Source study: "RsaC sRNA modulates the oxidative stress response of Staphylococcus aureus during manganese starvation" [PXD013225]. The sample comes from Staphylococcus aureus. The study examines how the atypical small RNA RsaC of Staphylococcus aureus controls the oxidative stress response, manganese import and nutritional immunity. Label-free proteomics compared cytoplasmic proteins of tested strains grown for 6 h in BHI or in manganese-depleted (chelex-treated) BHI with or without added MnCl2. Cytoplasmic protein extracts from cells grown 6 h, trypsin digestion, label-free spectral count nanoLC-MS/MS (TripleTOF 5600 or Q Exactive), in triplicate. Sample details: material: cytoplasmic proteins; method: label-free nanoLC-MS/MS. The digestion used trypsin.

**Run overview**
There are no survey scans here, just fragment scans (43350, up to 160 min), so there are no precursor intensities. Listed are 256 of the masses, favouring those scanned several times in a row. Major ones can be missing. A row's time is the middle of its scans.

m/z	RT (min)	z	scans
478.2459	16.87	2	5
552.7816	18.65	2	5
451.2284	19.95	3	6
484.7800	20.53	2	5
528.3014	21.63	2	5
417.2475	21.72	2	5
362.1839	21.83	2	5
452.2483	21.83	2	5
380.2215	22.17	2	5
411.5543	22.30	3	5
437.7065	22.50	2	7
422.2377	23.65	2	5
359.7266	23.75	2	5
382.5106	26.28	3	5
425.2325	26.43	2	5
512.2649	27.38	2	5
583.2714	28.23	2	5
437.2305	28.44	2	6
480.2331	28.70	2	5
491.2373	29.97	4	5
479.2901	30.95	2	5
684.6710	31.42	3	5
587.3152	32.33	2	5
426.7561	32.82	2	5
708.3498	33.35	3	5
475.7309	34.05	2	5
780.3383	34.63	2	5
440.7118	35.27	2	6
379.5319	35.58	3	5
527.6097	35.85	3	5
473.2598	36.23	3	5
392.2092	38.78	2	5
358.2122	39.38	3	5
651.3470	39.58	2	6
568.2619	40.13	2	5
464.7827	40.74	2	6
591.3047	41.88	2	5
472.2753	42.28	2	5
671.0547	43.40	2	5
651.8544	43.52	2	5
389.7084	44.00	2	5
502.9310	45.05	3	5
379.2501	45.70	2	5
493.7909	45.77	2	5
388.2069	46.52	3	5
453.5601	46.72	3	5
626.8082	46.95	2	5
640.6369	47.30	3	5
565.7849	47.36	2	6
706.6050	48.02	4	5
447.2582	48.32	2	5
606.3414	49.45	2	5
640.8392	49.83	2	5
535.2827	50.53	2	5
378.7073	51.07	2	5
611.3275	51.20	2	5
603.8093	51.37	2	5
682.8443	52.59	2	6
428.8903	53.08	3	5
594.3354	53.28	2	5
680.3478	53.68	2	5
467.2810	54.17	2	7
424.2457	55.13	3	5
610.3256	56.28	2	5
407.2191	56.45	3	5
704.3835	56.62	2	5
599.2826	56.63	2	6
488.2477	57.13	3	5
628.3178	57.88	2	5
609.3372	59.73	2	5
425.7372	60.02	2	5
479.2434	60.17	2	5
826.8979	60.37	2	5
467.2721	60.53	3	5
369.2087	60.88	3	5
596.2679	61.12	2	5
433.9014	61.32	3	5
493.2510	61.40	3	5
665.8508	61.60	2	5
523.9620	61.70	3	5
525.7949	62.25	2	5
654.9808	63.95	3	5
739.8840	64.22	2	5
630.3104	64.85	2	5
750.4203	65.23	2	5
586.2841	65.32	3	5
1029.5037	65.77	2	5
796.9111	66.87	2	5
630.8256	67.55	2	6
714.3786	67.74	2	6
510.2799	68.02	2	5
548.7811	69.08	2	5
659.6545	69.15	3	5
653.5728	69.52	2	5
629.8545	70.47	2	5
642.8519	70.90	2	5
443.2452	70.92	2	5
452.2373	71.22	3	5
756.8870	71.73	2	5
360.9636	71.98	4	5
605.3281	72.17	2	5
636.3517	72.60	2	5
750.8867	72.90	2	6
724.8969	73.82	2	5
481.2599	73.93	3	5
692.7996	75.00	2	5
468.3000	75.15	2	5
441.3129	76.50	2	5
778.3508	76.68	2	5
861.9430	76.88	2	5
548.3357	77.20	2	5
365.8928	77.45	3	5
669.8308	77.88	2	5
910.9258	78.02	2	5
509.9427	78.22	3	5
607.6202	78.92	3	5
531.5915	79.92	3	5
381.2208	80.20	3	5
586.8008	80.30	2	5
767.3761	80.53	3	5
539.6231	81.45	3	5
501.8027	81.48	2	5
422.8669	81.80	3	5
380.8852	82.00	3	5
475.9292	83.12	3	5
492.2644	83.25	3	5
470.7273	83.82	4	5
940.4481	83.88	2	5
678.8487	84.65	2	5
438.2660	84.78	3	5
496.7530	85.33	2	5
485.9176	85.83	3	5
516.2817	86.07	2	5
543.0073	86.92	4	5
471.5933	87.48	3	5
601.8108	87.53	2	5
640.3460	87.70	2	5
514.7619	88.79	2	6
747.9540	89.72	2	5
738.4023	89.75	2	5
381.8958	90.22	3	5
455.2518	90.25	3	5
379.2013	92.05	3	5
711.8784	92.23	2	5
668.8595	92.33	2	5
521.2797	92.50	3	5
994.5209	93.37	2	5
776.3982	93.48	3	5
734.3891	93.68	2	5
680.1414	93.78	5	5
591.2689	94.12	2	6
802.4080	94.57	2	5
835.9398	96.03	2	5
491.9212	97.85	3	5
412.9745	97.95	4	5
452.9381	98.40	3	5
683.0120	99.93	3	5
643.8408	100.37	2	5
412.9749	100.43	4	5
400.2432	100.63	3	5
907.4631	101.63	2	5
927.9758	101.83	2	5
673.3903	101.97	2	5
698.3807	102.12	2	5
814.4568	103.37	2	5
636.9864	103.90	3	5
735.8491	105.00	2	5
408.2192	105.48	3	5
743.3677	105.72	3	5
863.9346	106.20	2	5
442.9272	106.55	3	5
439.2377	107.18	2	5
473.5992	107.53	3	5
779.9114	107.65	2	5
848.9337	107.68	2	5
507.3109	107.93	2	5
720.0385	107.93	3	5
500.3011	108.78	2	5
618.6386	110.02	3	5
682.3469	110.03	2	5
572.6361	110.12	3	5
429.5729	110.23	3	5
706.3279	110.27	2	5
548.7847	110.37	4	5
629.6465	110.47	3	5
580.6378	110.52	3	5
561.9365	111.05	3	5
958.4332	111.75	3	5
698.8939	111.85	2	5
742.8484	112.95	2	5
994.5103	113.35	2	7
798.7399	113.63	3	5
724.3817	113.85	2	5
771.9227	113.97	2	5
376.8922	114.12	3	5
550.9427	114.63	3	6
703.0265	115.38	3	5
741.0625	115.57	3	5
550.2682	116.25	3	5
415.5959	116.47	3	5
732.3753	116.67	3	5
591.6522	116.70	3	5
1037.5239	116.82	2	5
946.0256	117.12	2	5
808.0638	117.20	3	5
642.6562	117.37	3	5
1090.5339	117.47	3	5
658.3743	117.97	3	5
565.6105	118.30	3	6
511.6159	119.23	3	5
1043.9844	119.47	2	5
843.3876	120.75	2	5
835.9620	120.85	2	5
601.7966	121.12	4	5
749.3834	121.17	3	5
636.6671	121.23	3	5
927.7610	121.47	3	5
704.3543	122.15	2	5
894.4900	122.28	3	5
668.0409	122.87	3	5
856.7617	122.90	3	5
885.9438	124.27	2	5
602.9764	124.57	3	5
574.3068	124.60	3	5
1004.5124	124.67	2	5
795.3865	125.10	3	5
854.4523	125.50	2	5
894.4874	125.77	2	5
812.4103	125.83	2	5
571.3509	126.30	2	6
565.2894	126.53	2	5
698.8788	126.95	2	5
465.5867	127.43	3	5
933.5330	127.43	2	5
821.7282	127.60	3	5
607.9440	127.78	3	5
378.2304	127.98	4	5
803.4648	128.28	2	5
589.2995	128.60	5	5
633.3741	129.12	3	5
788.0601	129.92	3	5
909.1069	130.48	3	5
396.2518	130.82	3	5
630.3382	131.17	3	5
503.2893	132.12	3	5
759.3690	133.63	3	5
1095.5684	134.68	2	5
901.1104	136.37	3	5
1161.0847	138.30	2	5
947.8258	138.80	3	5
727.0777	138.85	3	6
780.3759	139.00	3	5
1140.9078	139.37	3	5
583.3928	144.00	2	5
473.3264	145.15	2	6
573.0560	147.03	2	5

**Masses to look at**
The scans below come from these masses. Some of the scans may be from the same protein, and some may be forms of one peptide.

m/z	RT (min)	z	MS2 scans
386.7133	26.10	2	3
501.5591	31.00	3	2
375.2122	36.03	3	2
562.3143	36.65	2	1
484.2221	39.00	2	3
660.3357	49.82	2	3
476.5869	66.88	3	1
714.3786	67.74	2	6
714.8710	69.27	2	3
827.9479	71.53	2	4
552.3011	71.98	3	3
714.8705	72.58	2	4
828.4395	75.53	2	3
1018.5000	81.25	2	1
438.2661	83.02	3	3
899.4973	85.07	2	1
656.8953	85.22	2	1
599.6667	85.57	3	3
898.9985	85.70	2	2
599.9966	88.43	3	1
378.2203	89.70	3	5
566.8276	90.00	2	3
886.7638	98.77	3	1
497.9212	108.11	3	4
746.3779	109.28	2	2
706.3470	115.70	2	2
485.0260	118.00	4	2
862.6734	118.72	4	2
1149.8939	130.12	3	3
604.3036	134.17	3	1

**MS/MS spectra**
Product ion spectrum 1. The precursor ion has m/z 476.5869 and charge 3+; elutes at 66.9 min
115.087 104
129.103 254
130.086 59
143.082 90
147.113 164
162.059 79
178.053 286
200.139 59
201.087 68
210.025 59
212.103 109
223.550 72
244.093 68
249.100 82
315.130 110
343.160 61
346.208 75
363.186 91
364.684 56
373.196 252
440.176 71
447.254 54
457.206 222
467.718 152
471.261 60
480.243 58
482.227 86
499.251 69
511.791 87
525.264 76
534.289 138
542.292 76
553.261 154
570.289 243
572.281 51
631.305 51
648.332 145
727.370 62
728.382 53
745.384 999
Peak labels:
y1 +K 147.113
y4 +GAA 346.208
y5 +T 447.254
y6 +S 534.289
y7 +N 648.332
y8 +P 745.384
y8++ 373.196
b2 +AA 143.082
b4 +AE 343.160
b5 +N 457.206
b6 +I 570.289
y1-H2O 129.103
y1-NH3 130.086
y2-H2O 200.139
y7-NH3 631.305
y8-H2O 727.370
y8-NH3++ 364.684
b5-NH3 440.176
b6-NH3 553.261
a2 115.087
a6 542.292
AE internal 201.087
PN internal 212.103
EN internal 244.093
AEN internal 315.130
Best match: AAAENIIPNSTGAAK (0.99)

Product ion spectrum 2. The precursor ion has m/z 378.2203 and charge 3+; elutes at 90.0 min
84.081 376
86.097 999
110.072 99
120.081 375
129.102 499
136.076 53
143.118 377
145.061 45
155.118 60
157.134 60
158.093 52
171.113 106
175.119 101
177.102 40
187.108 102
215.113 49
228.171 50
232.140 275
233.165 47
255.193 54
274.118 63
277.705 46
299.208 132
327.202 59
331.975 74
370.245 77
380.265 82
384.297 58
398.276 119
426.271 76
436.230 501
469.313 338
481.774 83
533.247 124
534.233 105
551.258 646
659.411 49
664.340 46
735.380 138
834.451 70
Peak labels:
y1 +R 175.119
y2 +G 232.140
y4 +GF 436.230
y5 +N(+0.98) 551.258
y6 +I 664.340
y7 +A 735.380
y8 +V 834.451
y9++ +K 481.774
b2 +AV 171.113
b3 +K 299.208
b4 +V 398.276
b5 +A 469.313
y1-NH3 158.093
y2-NH3 215.113
y5-NH3 534.233
b4-H2O 380.265
a2 143.118
VK internal 228.171
immonium K-NH3 84.081
immonium L/I 86.097
immonium F 120.081
Best match: AVKVAIN(+0.98)GFGR (0.99)

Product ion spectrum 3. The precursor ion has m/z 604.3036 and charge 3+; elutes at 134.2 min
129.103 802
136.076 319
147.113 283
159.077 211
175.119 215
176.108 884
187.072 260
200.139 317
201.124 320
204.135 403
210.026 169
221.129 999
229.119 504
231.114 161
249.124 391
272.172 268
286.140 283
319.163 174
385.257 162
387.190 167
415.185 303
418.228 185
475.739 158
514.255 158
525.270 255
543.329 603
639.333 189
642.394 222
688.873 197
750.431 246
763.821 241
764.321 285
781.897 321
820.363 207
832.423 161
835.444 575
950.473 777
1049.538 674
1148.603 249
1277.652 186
Peak labels:
y1 +K 147.113
y2 +G 204.135
y3 +N(+0.98) 319.163
y4 +V 418.228
y8 835.444
y9 +D 950.473
y9++ 475.739
y10 +V 1049.538
y10++ 525.270
y11 +V 1148.603
y12 +E 1277.652
y12++ 639.333
y15++ +GEV 781.897
y16++ +T 832.423
b2 +FT 249.124
y1-H2O 129.103
b2-H2O 231.114
a2 221.129
TG internal 159.077
GE internal 187.072
EV-CO internal 201.124
EV internal 229.119
GEV internal 286.140
TGEV internal 387.190
GEVE internal 415.185
Best match: FTGEVEVVDGGFRVN(+0.98)GK (0.95)

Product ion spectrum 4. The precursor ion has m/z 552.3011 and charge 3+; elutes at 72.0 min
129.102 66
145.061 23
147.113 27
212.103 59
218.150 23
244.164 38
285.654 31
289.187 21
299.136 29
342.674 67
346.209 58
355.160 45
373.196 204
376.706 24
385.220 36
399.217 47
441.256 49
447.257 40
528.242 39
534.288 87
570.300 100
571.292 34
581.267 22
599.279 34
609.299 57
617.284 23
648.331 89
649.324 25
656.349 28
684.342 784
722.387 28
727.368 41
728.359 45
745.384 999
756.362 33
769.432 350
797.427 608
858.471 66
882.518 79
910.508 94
Against scan 1, the neutral mass is about 227.14 Da heavier. The peaks in common include that scan's y1, y4, y5, y6, y7, y8 and y8++. Moved by the same mass: that scan's b4 to 570.300 (b6 here), b5 to 684.342 (b7 here), b6 to 797.427 (b8 here).
Peak labels:
y1 +K 147.113
y2 +A 218.150
y3 +A 289.187
y4 +G 346.209
y5 +T 447.257
y6 +S 534.288
y7 +N 648.331
y8 +P 745.384
y8++ 373.196
y9 +I 858.471
b5 441.256
b6 +E 570.300
b6++ 285.654
b7 +N 684.342
b7++ 342.674
b8 +I 797.427
b8++ 399.217
b9 +I 910.508
y1-H2O 129.102
y8-H2O 727.368
y8-NH3 728.359
a7 656.349
a8 769.432
a9 882.518
PN internal 212.103
PNS internal 299.136
PNSTGA internal 528.242
Best match: ARAAAENIIPNSTGAAK (0.99)

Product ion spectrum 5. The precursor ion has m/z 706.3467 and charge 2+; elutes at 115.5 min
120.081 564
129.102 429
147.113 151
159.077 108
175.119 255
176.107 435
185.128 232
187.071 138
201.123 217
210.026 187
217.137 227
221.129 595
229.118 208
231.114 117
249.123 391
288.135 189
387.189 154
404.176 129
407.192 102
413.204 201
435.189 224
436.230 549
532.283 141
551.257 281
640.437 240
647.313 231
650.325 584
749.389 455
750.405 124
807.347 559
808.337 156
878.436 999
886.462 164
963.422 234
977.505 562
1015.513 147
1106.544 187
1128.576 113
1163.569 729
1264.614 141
Relative to scan 3, this peptide measures about 399.21 Da lighter. Shared peaks include scan 3's b2. Shifted by that mass: that scan's y8 to 436.230 (y4 here), y9 to 551.257 (y5 here), y10 to 650.325 (y6 here), y11 to 749.389 (y7 here), y12 to 878.436 (y8 here).
Peak labels:
y1 +R 175.119
y4 +GGF 436.230
y5 +D 551.257
y6 +V 650.325
y7 +V 749.389
y8 +E 878.436
y9 +V 977.505
y10 +E 1106.544
y11 +G 1163.569
y12 +T 1264.614
b2 +FT 249.123
b4 +GE 435.189
b2-H2O 231.114
b3-H2O 288.135
a2 221.129
a4 407.192
TG internal 159.077
GE internal 187.071
EV-CO internal 201.123
EV internal 229.118
TGEV internal 387.189
immonium F 120.081
Best match: FTGEVEVVDGGFR (0.99)
Probably mixed in: KLISVVPSIDTGVC(+57.02)DQQTR, charge 3, m/z 706.04; its peaks: y4 532.283, b6 640.437, y5 647.313, y6 807.347

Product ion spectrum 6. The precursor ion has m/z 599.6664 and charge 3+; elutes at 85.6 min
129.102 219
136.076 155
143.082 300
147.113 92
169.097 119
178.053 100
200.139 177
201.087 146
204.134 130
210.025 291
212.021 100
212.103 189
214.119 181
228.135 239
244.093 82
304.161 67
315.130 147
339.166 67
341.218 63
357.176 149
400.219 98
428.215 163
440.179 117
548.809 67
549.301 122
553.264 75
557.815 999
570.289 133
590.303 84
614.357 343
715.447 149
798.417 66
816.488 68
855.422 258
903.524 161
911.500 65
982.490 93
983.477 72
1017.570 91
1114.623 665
Against scan 1, this peptide measures about 369.24 Da heavier. The peaks in common include scan 1's b2, b6 and y1. Moved by the same mass: that scan's y4 to 715.447 (y8 here), y5 to 816.488 (y9 here), y6 to 903.524 (y10 here), y7 to 1017.570 (y11 here), y8 to 1114.623 (y12 here).
Peak labels:
y1 +K 147.113
y2 +G 204.134
y8 715.447
y9 +T 816.488
y10 +S 903.524
y11 +N 1017.570
y12 +P 1114.623
y12++ 557.815
y13++ +I 614.357
b2 +AA 143.082
b3 +A 214.119
b6 +ENI 570.289
y1-H2O 129.102
y12-H2O++ 548.809
y12-NH3++ 549.301
b5-NH3 440.179
b6-NH3 553.264
AK internal 200.139
AE internal 201.087
PN internal 212.103
NI internal 228.135
EN internal 244.093
AEN internal 315.130
ENI-H2O internal 339.166
NII internal 341.218
ENI internal 357.176
AENI internal 428.215
Best match: AAAENIIPNSTGAAKAIGK (0.99)

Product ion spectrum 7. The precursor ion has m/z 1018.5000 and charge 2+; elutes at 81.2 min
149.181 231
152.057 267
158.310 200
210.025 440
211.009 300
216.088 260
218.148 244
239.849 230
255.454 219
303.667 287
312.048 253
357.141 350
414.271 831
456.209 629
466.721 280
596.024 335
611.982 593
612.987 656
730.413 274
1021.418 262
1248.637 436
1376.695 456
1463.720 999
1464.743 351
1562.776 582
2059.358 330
Peak labels:
y2 +AK 218.148
y4 +PV 414.271
y12 1248.637
y14 +GA 1376.695
y15 +S 1463.720
y16 +V 1562.776
b4-H2O 357.141
b5-H2O 456.209
Best match: GSETVVSGASC(+57.02)TTNSLAPVAK (0.90)

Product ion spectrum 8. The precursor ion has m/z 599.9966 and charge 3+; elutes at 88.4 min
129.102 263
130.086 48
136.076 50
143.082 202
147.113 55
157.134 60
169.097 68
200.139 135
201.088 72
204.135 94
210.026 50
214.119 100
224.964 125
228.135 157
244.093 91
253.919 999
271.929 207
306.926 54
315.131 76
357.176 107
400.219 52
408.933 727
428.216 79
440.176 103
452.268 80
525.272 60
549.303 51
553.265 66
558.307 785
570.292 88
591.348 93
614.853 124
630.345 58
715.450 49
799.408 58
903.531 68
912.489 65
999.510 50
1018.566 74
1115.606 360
Compared with scan 6, the neutral mass is about 0.99 Da heavier. Recurring here: scan 6's b2, b3, b6, y1, y2, y8 and y10. Moved by the same mass, divided by the ion's charge: that scan's y11 to 1018.566, y12 to 1115.606, y12++ to 558.307, y13++ to 614.853.
Peak labels:
y1 +K 147.113
y2 +G 204.135
y8 715.450
y10 +ST 903.531
y10++ 452.268
y11 +N(+0.98) 1018.566
y12 +P 1115.606
y12++ 558.307
y13++ +I 614.853
b2 +AA 143.082
b3 +A 214.119
b6 +ENI 570.292
y1-H2O 129.102
y1-NH3 130.086
y12-H2O++ 549.303
b5-NH3 440.176
b6-NH3 553.265
AEN internal 315.131
ENI internal 357.176
AENI internal 428.216
Best match: AAAENIIPN(+0.98)STGAAKAIGK (0.99)

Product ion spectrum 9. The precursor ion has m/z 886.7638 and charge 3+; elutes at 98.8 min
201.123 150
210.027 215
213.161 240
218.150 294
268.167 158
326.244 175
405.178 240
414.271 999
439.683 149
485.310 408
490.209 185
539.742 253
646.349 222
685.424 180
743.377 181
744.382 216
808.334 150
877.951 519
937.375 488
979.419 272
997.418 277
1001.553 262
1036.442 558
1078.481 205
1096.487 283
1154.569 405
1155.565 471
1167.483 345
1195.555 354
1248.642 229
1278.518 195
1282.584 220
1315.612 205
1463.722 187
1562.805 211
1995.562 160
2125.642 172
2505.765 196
Against scan 7, this peptide measures about 622.28 Da heavier. Recurring here: that scan's y2, y4, y12, y15 and y16.
Peak labels:
y2 +AK 218.150
y4 +PV 414.271
y5 +A 485.310
y7 +SL 685.424
y10 +TTN 1001.553
y12 +SC(+57.02) 1248.642
y15 +SGA 1463.722
y16 +V 1562.805
b9 997.418
b10 +V 1096.487
b11 +V 1195.555
b12 +S 1282.584
y2-NH3 201.123
b8-H2O++ 439.683
b9-H2O 979.419
b9-H2O++ 490.209
b10-H2O 1078.481
b10-H2O++ 539.742
APV internal 268.167
Best match: HQELDGSETVVSGASC(+57.02)TTNSLAPVAK (0.90)

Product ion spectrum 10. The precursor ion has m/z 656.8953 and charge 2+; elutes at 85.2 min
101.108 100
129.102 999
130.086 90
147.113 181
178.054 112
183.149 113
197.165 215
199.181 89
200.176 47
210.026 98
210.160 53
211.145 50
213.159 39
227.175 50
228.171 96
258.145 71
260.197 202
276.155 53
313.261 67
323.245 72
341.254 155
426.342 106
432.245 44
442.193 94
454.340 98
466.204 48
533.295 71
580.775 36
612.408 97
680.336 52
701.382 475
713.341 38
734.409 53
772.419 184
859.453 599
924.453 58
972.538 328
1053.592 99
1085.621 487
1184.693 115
Peak labels:
y1 +K 147.113
y2 +L 260.197
y4 +GD 432.245
y5 +T 533.295
y7 +PA 701.382
y8 +A 772.419
y9 +S 859.453
y10 +I 972.538
y11 +L 1085.621
y12 +V 1184.693
b2 +KV 228.171
b3 +L 341.254
b4 +I 454.340
b6 +SA 612.408
b11 1053.592
y1-H2O 129.102
y1-NH3 130.086
b2-H2O 210.160
b2-NH3 211.145
b3-H2O 323.245
a1 101.108
a2 200.176
a3 313.261
a4 426.342
LI-CO internal 199.181
VL internal 213.159
LI internal 227.175
PATGD internal 442.193
Best match: KVLISAPATGDLK (0.99)

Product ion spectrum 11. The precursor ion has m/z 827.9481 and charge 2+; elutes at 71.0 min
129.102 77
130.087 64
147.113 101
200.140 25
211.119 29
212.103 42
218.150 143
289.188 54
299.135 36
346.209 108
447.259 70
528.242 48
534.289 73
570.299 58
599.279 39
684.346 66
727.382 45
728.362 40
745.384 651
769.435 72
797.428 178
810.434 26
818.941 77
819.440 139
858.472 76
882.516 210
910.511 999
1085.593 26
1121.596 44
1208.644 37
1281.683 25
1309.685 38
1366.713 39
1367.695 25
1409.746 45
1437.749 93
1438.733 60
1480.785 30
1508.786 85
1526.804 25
Same neutral mass as scan 4, in a different charge state. Shared peaks include scan 4's y1, y2, y3, y4, y5, y6, y8 and y9.
Peak labels:
y1 +K 147.113
y2 +A 218.150
y3 +A 289.188
y4 +G 346.209
y5 +T 447.259
y6 +S 534.289
y8 +PN 745.384
y9 +I 858.472
y11 +NI 1085.593
b6 570.299
b7 +N 684.346
b8 +I 797.428
b9 +I 910.511
b11 +PN 1121.596
b12 +S 1208.644
b13 +T 1309.685
b14 +G 1366.713
b15 +A 1437.749
b16 +A 1508.786
y1-H2O 129.102
y1-NH3 130.087
y2-H2O 200.140
y8-H2O 727.382
y8-NH3 728.362
y15-H2O 1409.746
b2-NH3 211.119
a8 769.435
a9 882.516
a16 1480.785
p-H2O++ 818.941
p-NH3++ 819.440
PN internal 212.103
PNS internal 299.135
PNSTGA internal 528.242
Best match: ARAAAENIIPNSTGAAK (0.99)

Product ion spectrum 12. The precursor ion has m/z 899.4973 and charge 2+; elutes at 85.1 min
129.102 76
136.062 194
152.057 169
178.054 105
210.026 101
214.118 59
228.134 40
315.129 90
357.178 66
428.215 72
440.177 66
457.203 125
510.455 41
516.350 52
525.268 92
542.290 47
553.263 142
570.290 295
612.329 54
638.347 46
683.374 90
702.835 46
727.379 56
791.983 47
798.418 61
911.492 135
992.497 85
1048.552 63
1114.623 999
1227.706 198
Peak labels:
y5 516.350
y12 1114.623
y13 +I 1227.706
b3 +AAA 214.118
b5 +EN 457.203
b6 +I 570.290
b7 +I 683.374
y1-H2O 129.102
b5-NH3 440.177
b6-NH3 553.263
a6 542.290
NI internal 228.134
AEN internal 315.129
ENI internal 357.178
AENI internal 428.215
Best match: AAAENIIPNSTGAAKAIGK via the M+1 peak (0.90)

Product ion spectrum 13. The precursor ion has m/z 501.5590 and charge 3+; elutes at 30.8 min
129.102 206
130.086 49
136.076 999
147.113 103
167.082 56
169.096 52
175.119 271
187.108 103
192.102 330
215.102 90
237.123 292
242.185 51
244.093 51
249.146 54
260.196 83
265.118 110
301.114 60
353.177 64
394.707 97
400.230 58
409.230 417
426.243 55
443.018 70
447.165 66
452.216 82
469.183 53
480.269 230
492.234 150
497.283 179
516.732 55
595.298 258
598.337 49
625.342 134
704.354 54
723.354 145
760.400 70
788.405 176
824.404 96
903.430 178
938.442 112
Peak labels:
y1 +R 175.119
y3 +PH 409.230
y4 +A 480.269
y5 +D 595.298
y6 +Q 723.354
y7 +T 824.404
y8 +N 938.442
b2 +YT 265.118
y6-H2O++ 353.177
a2 237.123
AP internal 169.096
DQ internal 244.093
GDQ internal 301.114
immonium Y 136.076
Best match: YTGDQNTQDAPHR (0.99)

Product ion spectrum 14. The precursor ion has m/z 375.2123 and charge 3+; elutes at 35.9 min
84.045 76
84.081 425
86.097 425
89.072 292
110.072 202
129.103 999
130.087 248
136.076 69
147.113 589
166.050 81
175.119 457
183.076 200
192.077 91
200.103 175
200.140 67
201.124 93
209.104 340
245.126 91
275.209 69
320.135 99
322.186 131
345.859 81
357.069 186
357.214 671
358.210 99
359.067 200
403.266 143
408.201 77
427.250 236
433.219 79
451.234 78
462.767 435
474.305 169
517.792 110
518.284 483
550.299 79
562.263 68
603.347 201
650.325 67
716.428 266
Peak labels:
y1 +K 147.113
y2 +K 275.209
y4 +GA 403.266
y5 +A 474.305
y6 +E 603.347
y7 +I 716.428
y8++ +H 427.250
y9++ +A 462.767
b2 +AQ 200.103
b4 +AH 408.201
b6 +IE 650.325
y1-H2O 129.103
y1-NH3 130.087
y10-H2O++ 517.792
y10-NH3++ 518.284
b2-NH3 183.076
AK internal 200.140
AH internal 209.104
AHI internal 322.186
AHIE internal 451.234
immonium E-H2O 84.045
immonium K-NH3 84.081
immonium L/I 86.097
immonium H 110.072
Best match: AQAHIEAGAKK (0.99)

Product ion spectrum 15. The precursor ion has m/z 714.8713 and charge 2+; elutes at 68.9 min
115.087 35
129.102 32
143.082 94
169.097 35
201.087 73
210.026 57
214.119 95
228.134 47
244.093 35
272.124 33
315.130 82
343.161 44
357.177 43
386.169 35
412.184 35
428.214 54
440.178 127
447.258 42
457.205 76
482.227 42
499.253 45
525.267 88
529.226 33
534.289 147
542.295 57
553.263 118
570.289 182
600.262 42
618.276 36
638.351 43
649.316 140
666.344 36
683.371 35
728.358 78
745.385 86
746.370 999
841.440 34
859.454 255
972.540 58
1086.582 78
Compared with scan 1, the neutral mass is about 0.99 Da heavier. Recurring here: scan 1's b2, b4, b5, b6, y5 and y6. Moved by the same mass: scan 1's y7 to 649.316, y8 to 746.370.
Peak labels:
y5 447.258
y6 +S 534.289
y7 +N(+0.98) 649.316
y8 +P 746.370
y9 +I 859.454
y10 +I 972.540
y11 +N 1086.582
b2 +AA 143.082
b3 +A 214.119
b4 +E 343.161
b5 +N 457.205
b6 +I 570.289
b7 +I 683.371
y1-H2O 129.102
y8-H2O 728.358
y9-H2O 841.440
b5-NH3 440.178
b6-NH3 553.263
b7-NH3 666.344
a2 115.087
a6 542.295
AE internal 201.087
NI internal 228.134
EN internal 244.093
AAE internal 272.124
AEN internal 315.130
ENI internal 357.177
AAEN internal 386.169
AENI internal 428.214
PN(+0.98)STGA internal 529.226
Best match: AAAENIIPN(+0.98)STGAAK (0.99)

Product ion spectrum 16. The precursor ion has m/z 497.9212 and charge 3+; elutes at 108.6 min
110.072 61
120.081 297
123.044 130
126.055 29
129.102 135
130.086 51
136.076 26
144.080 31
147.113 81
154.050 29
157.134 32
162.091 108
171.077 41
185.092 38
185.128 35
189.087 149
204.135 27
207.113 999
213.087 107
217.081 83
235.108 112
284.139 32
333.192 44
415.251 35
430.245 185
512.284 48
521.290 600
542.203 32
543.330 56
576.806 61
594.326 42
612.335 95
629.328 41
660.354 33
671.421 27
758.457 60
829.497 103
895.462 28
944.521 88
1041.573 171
Peak labels:
y1 +K 147.113
y2 +W 333.192
y3 +P 430.245
y4 +L 543.330
y5 +K 671.421
y6 +S 758.457
y7 +A 829.497
y7++ 415.251
y8 +D 944.521
y9 +P 1041.573
y9++ 521.290
y11++ +SE 629.328
b2 +SF 235.108
y1-H2O 129.102
y1-NH3 130.086
y9-H2O++ 512.284
y10-H2O++ 576.806
a2 207.113
PD-CO internal 185.092
SE-CO internal 189.087
PD internal 213.087
SE internal 217.081
PW internal 284.139
PDASKL internal 612.335
immonium F 120.081
Best match: SFSEPDASKLPWK (0.99)

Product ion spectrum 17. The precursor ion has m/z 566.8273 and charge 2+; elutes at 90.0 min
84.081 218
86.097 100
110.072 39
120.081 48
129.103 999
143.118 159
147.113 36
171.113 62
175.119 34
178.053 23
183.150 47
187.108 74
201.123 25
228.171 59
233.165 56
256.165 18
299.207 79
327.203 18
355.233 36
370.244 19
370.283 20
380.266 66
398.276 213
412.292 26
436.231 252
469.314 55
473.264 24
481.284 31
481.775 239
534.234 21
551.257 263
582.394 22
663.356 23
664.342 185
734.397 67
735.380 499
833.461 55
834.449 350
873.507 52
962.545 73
Same neutral mass as scan 2, at another charge and at about the same time. The peaks in common include scan 2's b5, y1, y4, y5, y6, y7, y8 and y9++.
Peak labels:
y1 +R 175.119
y4 +GFG 436.231
y5 +N(+0.98) 551.257
y6 +I 664.342
y7 +A 735.380
y8 +V 834.449
y9 +K 962.545
y9++ 481.775
b2 +AV 171.113
b3 +K 299.207
b4 +V 398.276
b5 +A 469.314
b6 +I 582.394
y5-NH3 534.234
y9-NH3++ 473.264
b4-H2O 380.266
a2 143.118
a4 370.283
VK internal 228.171
KVAI internal 412.292
immonium K-NH3 84.081
immonium L/I 86.097
immonium F 120.081
Best match: AVKVAIN(+0.98)GFGR (0.99)

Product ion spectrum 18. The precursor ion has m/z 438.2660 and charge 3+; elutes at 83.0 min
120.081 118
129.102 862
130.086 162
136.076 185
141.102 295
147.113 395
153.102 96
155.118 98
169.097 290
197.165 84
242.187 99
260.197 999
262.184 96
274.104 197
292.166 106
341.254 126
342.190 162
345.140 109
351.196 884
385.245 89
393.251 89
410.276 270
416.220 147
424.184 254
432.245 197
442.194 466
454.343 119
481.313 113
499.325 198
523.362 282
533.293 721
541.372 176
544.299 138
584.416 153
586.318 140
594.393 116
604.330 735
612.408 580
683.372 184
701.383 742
Same neutral mass as scan 10, at another charge, but 2 min earlier. Recurring here: that scan's b3, b4, b6, y1, y2, y4, y5 and y7.
Peak labels:
y1 +K 147.113
y2 +L 260.197
y4 +GD 432.245
y5 +T 533.293
y6 +A 604.330
y7 +P 701.383
y7++ 351.196
b3 +KVL 341.254
b4 +I 454.343
b5 +S 541.372
b6 +A 612.408
y1-H2O 129.102
y1-NH3 130.086
y2-H2O 242.187
y6-H2O 586.318
y7-H2O 683.372
y7-H2O++ 342.190
b5-H2O 523.362
b5-H2O++ 262.184
b6-H2O 594.393
a6 584.416
AP-CO internal 141.102
AP internal 169.097
TGD internal 274.104
ATGD internal 345.140
LISA internal 385.245
PATGD internal 442.194
Best match: KVLISAPATGDLK (0.99)

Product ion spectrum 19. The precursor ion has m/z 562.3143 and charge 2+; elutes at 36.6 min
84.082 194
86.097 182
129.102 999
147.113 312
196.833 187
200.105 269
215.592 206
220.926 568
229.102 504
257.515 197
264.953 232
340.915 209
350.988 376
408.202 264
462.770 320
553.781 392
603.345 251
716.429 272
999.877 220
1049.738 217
Same neutral mass as scan 14, in a different charge state. Shared peaks include that scan's b2, b4, y1, y6, y7 and y9++.
Peak labels:
y1 +K 147.113
y6 603.345
y7 +I 716.429
y9++ +AH 462.770
b2 +AQ 200.105
b4 +AH 408.202
y1-H2O 129.102
immonium K-NH3 84.082
immonium L/I 86.097
Best match: AQAHIEAGAKK (0.90)

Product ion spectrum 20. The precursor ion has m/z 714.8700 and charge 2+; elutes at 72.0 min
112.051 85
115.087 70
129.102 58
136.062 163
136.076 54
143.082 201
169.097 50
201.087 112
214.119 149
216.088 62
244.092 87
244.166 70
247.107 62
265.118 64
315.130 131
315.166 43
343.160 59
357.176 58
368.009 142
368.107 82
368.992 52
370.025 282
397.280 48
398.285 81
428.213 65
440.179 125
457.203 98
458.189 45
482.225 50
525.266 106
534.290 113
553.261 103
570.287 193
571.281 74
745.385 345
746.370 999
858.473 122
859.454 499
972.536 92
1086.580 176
The same precursor as scan 15, but 3 min later. Shared peaks include that scan's b4, b5, b6, y6, y8, y9, y10 and y11.
Peak labels:
y6 534.290
y8 +PN(+0.98) 746.370
y9 +I 859.454
y10 +I 972.536
y11 +N 1086.580
b2 +AA 143.082
b3 +A 214.119
b4 +E 343.160
b5 +N 457.203
b6 +I 570.287
y1-H2O 129.102
b5-NH3 440.179
b6-NH3 553.261
a2 115.087
a4 315.166
AE internal 201.087
EN internal 244.092
AEN internal 315.130
ENI internal 357.176
AENI internal 428.213
PN(+0.98)STG internal 458.189
Best match: AAAENIIPN(+0.98)STGAAK (0.95)

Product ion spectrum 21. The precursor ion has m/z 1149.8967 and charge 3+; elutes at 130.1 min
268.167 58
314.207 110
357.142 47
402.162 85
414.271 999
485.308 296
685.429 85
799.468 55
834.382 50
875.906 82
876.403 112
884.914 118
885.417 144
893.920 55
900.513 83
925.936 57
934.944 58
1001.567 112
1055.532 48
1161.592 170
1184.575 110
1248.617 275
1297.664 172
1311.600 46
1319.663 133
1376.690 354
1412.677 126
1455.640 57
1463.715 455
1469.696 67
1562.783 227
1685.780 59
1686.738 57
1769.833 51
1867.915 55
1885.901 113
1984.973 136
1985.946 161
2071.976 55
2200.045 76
Compared with scan 9, the neutral mass is about 789.40 Da heavier. Shared peaks include scan 9's y4, y5, y7, y10, y12, y15 and y16. Moved by the same mass: scan 9's b10 to 1885.901 (b17 here), b11 to 1984.973 (b18 here), b12 to 2071.976 (b19 here).
Peak labels:
y4 414.271
y5 +A 485.308
y7 +SL 685.429
y8 +N 799.468
y9 +T 900.513
y10 +T 1001.567
y11 +C(+57.02) 1161.592
y12 +S 1248.617
y13 +A 1319.663
y14 +G 1376.690
y15 +S 1463.715
y16 +V 1562.783
b3 +TIV 314.207
b9 1055.532
b10 +E 1184.575
b11 +L 1297.664
b12 +D 1412.677
b13 +G 1469.696
b15 +SE 1685.780
b16++ +T 893.920
b17 +V 1885.901
b18 +V 1984.973
b19 +S 2071.976
b21 +GA 2200.045
b15-H2O++ 834.382
b16-NH3 1769.833
b16-H2O++ 884.914
b16-NH3++ 885.417
b17-H2O 1867.915
b17-NH3++ 934.944
APV internal 268.167
Best match: TIVFNTNHQELDGSETVVSGASC(+57.02)TTNSLAPVAK (0.99)

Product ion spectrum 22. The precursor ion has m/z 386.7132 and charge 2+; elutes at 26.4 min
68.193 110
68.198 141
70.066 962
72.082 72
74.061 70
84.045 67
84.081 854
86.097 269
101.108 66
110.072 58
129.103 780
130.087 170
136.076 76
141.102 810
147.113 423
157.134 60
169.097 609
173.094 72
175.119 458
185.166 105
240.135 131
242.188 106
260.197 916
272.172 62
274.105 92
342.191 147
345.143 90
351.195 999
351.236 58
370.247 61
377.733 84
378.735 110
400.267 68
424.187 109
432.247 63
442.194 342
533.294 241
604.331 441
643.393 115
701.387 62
Relative to scan 10, the neutral mass is about 540.36 Da lighter. Recurring here: that scan's y1, y2, y4, y5 and y7.
Peak labels:
y1 +K 147.113
y2 +L 260.197
y4 +GD 432.247
y5 +T 533.294
y6 +A 604.331
y7 +P 701.387
y7++ 351.195
b2 +AP 169.097
b3 +A 240.135
y1-H2O 129.103
y1-NH3 130.087
y2-H2O 242.188
y7-H2O++ 342.191
a2 141.102
AT internal 173.094
TGD internal 274.105
ATGD internal 345.143
PATGD internal 442.194
immonium P 70.066
immonium T 74.061
immonium K-NH3 84.081
immonium L/I 86.097
immonium K 101.108
Best match: APATGDLK (0.99)

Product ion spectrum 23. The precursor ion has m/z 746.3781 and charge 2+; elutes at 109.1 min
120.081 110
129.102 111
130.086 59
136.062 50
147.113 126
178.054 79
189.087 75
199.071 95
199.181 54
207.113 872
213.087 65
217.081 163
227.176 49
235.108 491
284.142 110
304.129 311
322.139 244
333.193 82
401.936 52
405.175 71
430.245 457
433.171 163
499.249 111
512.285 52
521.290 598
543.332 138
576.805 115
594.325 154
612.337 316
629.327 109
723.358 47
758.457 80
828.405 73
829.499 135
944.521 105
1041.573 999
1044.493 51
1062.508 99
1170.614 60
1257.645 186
The same neutral mass as scan 16, at another charge and at about the same time. Shared peaks include that scan's y3, y4, y6, y7, y8, y9, y9++ and y11++.
Peak labels:
y1 +K 147.113
y2 +W 333.193
y3 +P 430.245
y4 +L 543.332
y6 +SK 758.457
y7 +A 829.499
y8 +D 944.521
y9 +P 1041.573
y9++ 521.290
y10 +E 1170.614
y11 +S 1257.645
y11++ 629.327
b2 +SF 235.108
b3 +S 322.139
b10 1062.508
y1-H2O 129.102
y1-NH3 130.086
y9-H2O++ 512.285
y10-H2O++ 576.805
b3-H2O 304.129
b4-H2O 433.171
b10-H2O 1044.493
a2 207.113
SE-CO internal 189.087
SE-H2O internal 199.071
PD internal 213.087
SE internal 217.081
PDASK internal 499.249
PDASKL internal 612.337
immonium F 120.081
Best match: SFSEPDASKLPWK (0.99)

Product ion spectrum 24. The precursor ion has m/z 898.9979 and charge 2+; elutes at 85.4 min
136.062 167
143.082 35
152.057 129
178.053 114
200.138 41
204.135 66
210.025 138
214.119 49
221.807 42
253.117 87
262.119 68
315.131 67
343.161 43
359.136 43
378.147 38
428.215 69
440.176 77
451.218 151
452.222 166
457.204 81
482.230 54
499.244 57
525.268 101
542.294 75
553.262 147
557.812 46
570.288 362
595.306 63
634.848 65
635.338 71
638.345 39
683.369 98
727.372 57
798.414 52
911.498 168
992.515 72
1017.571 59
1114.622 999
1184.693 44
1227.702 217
Same neutral mass as scan 6, in a different charge state and at about the same time. The peaks in common include scan 6's b2, b3, b6, y2, y11, y12 and y12++.
Peak labels:
y2 +GK 204.135
y11 1017.571
y12 +P 1114.622
y12++ 557.812
y13 +I 1227.702
b2 +AA 143.082
b3 +A 214.119
b4 +E 343.161
b5 +N 457.204
b6 +I 570.288
b7 +I 683.369
b5-NH3 440.176
b6-NH3 553.262
a6 542.294
AK internal 200.138
AEN internal 315.131
AENI internal 428.215
Best match: AAAENIIPNSTGAAKAIGK (0.90)

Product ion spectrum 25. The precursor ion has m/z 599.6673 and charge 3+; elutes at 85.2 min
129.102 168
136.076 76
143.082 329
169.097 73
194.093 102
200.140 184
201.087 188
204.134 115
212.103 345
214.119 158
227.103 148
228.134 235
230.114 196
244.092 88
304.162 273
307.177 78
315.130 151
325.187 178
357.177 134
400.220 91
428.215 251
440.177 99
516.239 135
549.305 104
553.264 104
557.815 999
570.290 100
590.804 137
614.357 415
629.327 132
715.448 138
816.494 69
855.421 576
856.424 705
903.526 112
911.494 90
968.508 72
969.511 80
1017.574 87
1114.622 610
Same neutral mass as scan 24, at another charge and at about the same time. Recurring here: that scan's b2, b3, b6, y2, y11, y12 and y12++.
Peak labels:
y2 +GK 204.134
y8 715.448
y9 +T 816.494
y10 +S 903.526
y11 +N 1017.574
y12 +P 1114.622
y12++ 557.815
y13++ +I 614.357
b2 +AA 143.082
b3 +A 214.119
b6 +ENI 570.290
y1-H2O 129.102
y12-NH3++ 549.305
b5-NH3 440.177
b6-NH3 553.264
AK internal 200.140
AE internal 201.087
PN internal 212.103
NI internal 228.134
EN internal 244.092
AEN internal 315.130
IPN internal 325.187
ENI internal 357.177
AENI internal 428.215
Best match: AAAENIIPNSTGAAKAIGK (0.99)
Probably mixed in: QTIPELPDER, charge 2, m/z 599.31; its peaks: b2 230.114, y2 304.162, y4 516.239, y5 629.327, y7 855.421, y8 968.508

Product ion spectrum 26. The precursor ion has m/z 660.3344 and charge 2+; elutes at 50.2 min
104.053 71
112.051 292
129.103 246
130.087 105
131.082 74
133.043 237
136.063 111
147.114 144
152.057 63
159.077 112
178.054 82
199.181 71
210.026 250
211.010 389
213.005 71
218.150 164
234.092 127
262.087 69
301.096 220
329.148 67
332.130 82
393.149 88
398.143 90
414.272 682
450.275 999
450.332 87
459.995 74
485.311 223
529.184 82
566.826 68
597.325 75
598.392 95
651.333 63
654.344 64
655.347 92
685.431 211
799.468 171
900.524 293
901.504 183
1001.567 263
Relative to scan 9, the neutral mass is about 1338.62 Da lighter. Recurring here: that scan's y2, y4, y5, y7 and y10.
Peak labels:
y1 +K 147.114
y2 +A 218.150
y4 +PV 414.272
y5 +A 485.311
y6 +L 598.392
y7 +S 685.431
y8 +N 799.468
y9 +T 900.524
y10 +T 1001.567
b2 +AS 159.077
y1-H2O 129.103
y1-NH3 130.087
b3-H2O 301.096
a2 131.082
p-H2O++ 651.333
C(+57.02)T-CO internal 234.092
C(+57.02)T internal 262.087
immonium C(cam) 133.043
Best match: ASC(+57.02)TTNSLAPVAK (0.99)

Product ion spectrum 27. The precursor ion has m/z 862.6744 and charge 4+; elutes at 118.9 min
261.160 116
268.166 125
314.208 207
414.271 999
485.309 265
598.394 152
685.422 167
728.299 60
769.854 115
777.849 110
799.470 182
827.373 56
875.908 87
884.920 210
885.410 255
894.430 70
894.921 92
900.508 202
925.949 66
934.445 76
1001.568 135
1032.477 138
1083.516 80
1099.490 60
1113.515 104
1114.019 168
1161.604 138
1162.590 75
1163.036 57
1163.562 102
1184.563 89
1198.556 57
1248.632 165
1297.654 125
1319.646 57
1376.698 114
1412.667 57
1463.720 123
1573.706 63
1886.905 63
The same neutral mass as scan 21, in a different charge state, but 11 min earlier. Shared peaks include scan 21's y8, y9, y10, y11, y12, y13, y14 and y15.
Peak labels:
y4 414.271
y5 +A 485.309
y6 +L 598.394
y7 +S 685.422
y8 +N 799.470
y9 +T 900.508
y10 +T 1001.568
y11 +C(+57.02) 1161.604
y12 +S 1248.632
y13 +A 1319.646
y14 +G 1376.698
y15 +S 1463.720
b3 +TIV 314.208
b10 1184.563
b11 +L 1297.654
b12 +D 1412.667
b14-H2O++ 769.854
b16-H2O++ 884.920
b16-NH3++ 885.410
b17-H2O++ 934.445
APV internal 268.166
Best match: TIVFNTNHQELDGSETVVSGASC(+57.02)TTNSLAPVAK (0.99)

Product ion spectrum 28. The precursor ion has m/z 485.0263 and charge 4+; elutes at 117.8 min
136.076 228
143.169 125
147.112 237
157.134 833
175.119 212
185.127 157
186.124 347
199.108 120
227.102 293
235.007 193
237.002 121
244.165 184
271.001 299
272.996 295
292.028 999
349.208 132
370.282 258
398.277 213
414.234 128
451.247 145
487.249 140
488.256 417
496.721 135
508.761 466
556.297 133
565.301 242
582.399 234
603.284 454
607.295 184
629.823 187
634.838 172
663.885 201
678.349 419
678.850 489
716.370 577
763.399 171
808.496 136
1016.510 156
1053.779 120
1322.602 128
Peak labels:
y1 +R 175.119
y5 488.256
y6 +D 603.284
y7 +L 716.370
y9++ +GK 451.247
y10 +D 1016.510
y10++ 508.761
y11++ +I 565.301
y12++ +E 629.823
y13++ +P 678.349
b2 +AI 185.127
b6 582.399
b8 +PE 808.496
y11-H2O++ 556.297
a2 157.134
GK internal 186.124
PE-CO internal 199.108
PE internal 227.102
IGKV internal 398.277
IDGK internal 414.234
y13++ iso1 678.850
Best match: AIGKVIPEIDGKLDGGAQR (0.99)

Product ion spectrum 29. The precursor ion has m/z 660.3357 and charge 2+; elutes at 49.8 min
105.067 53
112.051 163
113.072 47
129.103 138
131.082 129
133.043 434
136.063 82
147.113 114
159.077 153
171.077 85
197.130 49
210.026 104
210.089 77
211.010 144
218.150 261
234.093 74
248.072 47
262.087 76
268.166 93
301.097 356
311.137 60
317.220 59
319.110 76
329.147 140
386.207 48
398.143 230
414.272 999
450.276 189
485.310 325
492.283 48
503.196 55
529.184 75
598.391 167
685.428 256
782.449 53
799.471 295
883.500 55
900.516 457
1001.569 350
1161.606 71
Same precursor as scan 26 and at about the same time. The peaks in common include that scan's y2, y4, y5, y6, y7, y8, y9 and y10.
Peak labels:
y1 +K 147.113
y2 +A 218.150
y3 +V 317.220
y4 +P 414.272
y5 +A 485.310
y6 +L 598.391
y7 +S 685.428
y8 +N 799.471
y9 +T 900.516
y10 +T 1001.569
y11 +C(+57.02) 1161.606
b2 +AS 159.077
b3 +C(+57.02) 319.110
y1-H2O 129.103
y8-NH3 782.449
y9-NH3 883.500
y10-H2O++ 492.283
b3-H2O 301.097
b5-H2O 503.196
a2 131.082
PV internal 197.130
C(+57.02)T-CO internal 234.093
SC(+57.02) internal 248.072
C(+57.02)T internal 262.087
APV internal 268.166
NSLA internal 386.207
immonium C(cam) 133.043
Best match: ASC(+57.02)TTNSLAPVAK (0.99)

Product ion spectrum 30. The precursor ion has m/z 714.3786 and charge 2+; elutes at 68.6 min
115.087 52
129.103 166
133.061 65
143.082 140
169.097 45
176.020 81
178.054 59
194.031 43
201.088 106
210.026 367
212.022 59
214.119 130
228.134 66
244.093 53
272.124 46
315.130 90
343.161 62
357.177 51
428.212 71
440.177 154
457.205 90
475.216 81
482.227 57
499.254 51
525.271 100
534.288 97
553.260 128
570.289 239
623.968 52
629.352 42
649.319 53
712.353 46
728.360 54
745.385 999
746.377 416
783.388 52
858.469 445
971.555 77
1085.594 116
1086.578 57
Same neutral mass as scan 1, in a different charge state, but 2 min later. Shared peaks include that scan's b2, b4, b5, b6, y6 and y8.
Peak labels:
y6 534.288
y8 +PN 745.385
y9 +I 858.469
y10 +I 971.555
y11 +N 1085.594
b2 +AA 143.082
b3 +A 214.119
b4 +E 343.161
b5 +N 457.205
b6 +I 570.289
y1-H2O 129.103
y8-NH3 728.360
b5-NH3 440.177
b6-NH3 553.260
a2 115.087
AE internal 201.088
NI internal 228.134
EN internal 244.093
AAE internal 272.124
AEN internal 315.130
ENI internal 357.177
AENI internal 428.212
Best match: AAAENIIPNSTGAAK (0.99)

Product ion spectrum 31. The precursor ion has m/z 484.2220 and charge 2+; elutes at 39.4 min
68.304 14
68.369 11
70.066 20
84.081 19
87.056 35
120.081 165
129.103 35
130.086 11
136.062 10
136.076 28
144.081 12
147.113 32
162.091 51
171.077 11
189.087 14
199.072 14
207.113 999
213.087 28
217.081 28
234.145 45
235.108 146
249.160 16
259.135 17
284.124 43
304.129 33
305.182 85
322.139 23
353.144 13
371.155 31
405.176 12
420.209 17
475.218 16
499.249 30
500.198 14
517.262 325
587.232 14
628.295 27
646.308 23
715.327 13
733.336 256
Compared with scan 23, this peptide measures about 524.31 Da lighter. The peaks in common include that scan's b2, b3 and y1. Shifted by that mass, divided by the ion's charge: that scan's y6 to 234.145 (y2 here), y7 to 305.182 (y3 here), y8 to 420.209 (y4 here), y9 to 517.262 (y5 here), y9++ to 259.135 (y5++ here).
Peak labels:
y1 +K 147.113
y2 +S 234.145
y3 +A 305.182
y4 +D 420.209
y5 +P 517.262
y5++ 259.135
y6 +E 646.308
y7 +S 733.336
b2 +SF 235.108
b3 +S 322.139
y1-H2O 129.103
y1-NH3 130.086
y5-H2O 499.249
y6-H2O 628.295
y7-H2O 715.327
b3-H2O 304.129
a2 207.113
p-H2O++ 475.218
SE-CO internal 189.087
SE-H2O internal 199.072
PD internal 213.087
SE internal 217.081
PDA internal 284.124
PDAS internal 371.155
immonium P 70.066
immonium K-NH3 84.081
immonium F 120.081
Best match: SFSEPDASK (0.99)

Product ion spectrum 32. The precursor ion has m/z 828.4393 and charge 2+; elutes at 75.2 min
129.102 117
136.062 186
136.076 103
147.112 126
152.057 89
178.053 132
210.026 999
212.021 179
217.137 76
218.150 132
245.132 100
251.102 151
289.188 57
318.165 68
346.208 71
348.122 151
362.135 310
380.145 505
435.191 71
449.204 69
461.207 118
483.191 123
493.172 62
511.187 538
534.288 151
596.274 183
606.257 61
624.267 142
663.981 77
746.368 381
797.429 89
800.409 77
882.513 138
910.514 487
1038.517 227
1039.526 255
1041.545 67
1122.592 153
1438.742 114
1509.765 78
Against scan 11, this peptide measures about 0.98 Da heavier. Shared peaks include scan 11's b8, b9, y1, y2, y3, y4 and y6. Moved by the same mass: that scan's b11 to 1122.592, b15 to 1438.742, b16 to 1509.765, y8 to 746.368.
Peak labels:
y1 +K 147.112
y2 +A 218.150
y3 +A 289.188
y4 +G 346.208
y6 +ST 534.288
y8 +PN(+0.98) 746.368
b8 797.429
b9 +I 910.514
b11 +PN(+0.98) 1122.592
b15 1438.742
b16 +A 1509.765
y1-H2O 129.102
a9 882.513
Best match: ARAAAENIIPN(+0.98)STGAAK (0.90)

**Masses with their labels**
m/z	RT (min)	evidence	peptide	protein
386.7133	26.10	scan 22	APATGDLK	gapA
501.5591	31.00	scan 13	YTGDQNTQDAPHR	gapA
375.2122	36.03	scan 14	AQAHIEAGAKK	gapA
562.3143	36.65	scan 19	AQAHIEAGAKK	gapA
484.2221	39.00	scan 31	SFSEPDASK	gapA
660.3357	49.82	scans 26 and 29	ASC(+57.02)TTNSLAPVAK	gapA
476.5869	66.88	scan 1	AAAENIIPNSTGAAK	gapA
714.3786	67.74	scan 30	AAAENIIPNSTGAAK	gapA
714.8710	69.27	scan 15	AAAENIIPN(+0.98)STGAAK	gapA
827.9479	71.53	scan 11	ARAAAENIIPNSTGAAK	gapA
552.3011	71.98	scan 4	ARAAAENIIPNSTGAAK	gapA
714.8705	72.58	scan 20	AAAENIIPN(+0.98)STGAAK	gapA
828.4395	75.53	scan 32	ARAAAENIIPN(+0.98)STGAAK	gapA
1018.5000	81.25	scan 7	GSETVVSGASC(+57.02)TTNSLAPVAK	gapA
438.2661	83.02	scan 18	KVLISAPATGDLK	gapA
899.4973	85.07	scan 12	AAAENIIPNSTGAAKAIGK via the M+1 peak	gapA
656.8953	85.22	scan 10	KVLISAPATGDLK	gapA
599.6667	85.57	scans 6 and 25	AAAENIIPNSTGAAKAIGK	gapA
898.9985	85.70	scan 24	AAAENIIPNSTGAAKAIGK	gapA
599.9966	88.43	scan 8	AAAENIIPN(+0.98)STGAAKAIGK	gapA
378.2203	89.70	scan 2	AVKVAIN(+0.98)GFGR	gapA
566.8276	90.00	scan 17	AVKVAIN(+0.98)GFGR	gapA
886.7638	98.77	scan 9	HQELDGSETVVSGASC(+57.02)TTNSLAPVAK	gapA
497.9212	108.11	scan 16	SFSEPDASKLPWK	gapA
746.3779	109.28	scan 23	SFSEPDASKLPWK	gapA
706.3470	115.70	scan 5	FTGEVEVVDGGFR	gapA
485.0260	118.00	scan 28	AIGKVIPEIDGKLDGGAQR	gapA
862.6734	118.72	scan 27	TIVFNTNHQELDGSETVVSGASC(+57.02)TTNSLAPVAK	gapA
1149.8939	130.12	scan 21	TIVFNTNHQELDGSETVVSGASC(+57.02)TTNSLAPVAK	gapA
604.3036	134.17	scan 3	FTGEVEVVDGGFRVN(+0.98)GK	gapA

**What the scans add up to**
- Scans 1, 2, 3, 4, 5, 6, 7, 8, 9, 10, 11, 12, 13, 14, 15, 16, 17, 18, 19, 20, 21, 22, 23, 24, 25, 26, 27, 28, 29, 30, 31 and 32: 17 peptides of Glyceraldehyde-3-phosphate dehydrogenase (gapA, P0A038). These scans cover residues 2-12, 54-70, 74-86, 106-161, 180-192 and 199-234 of its 336 residues.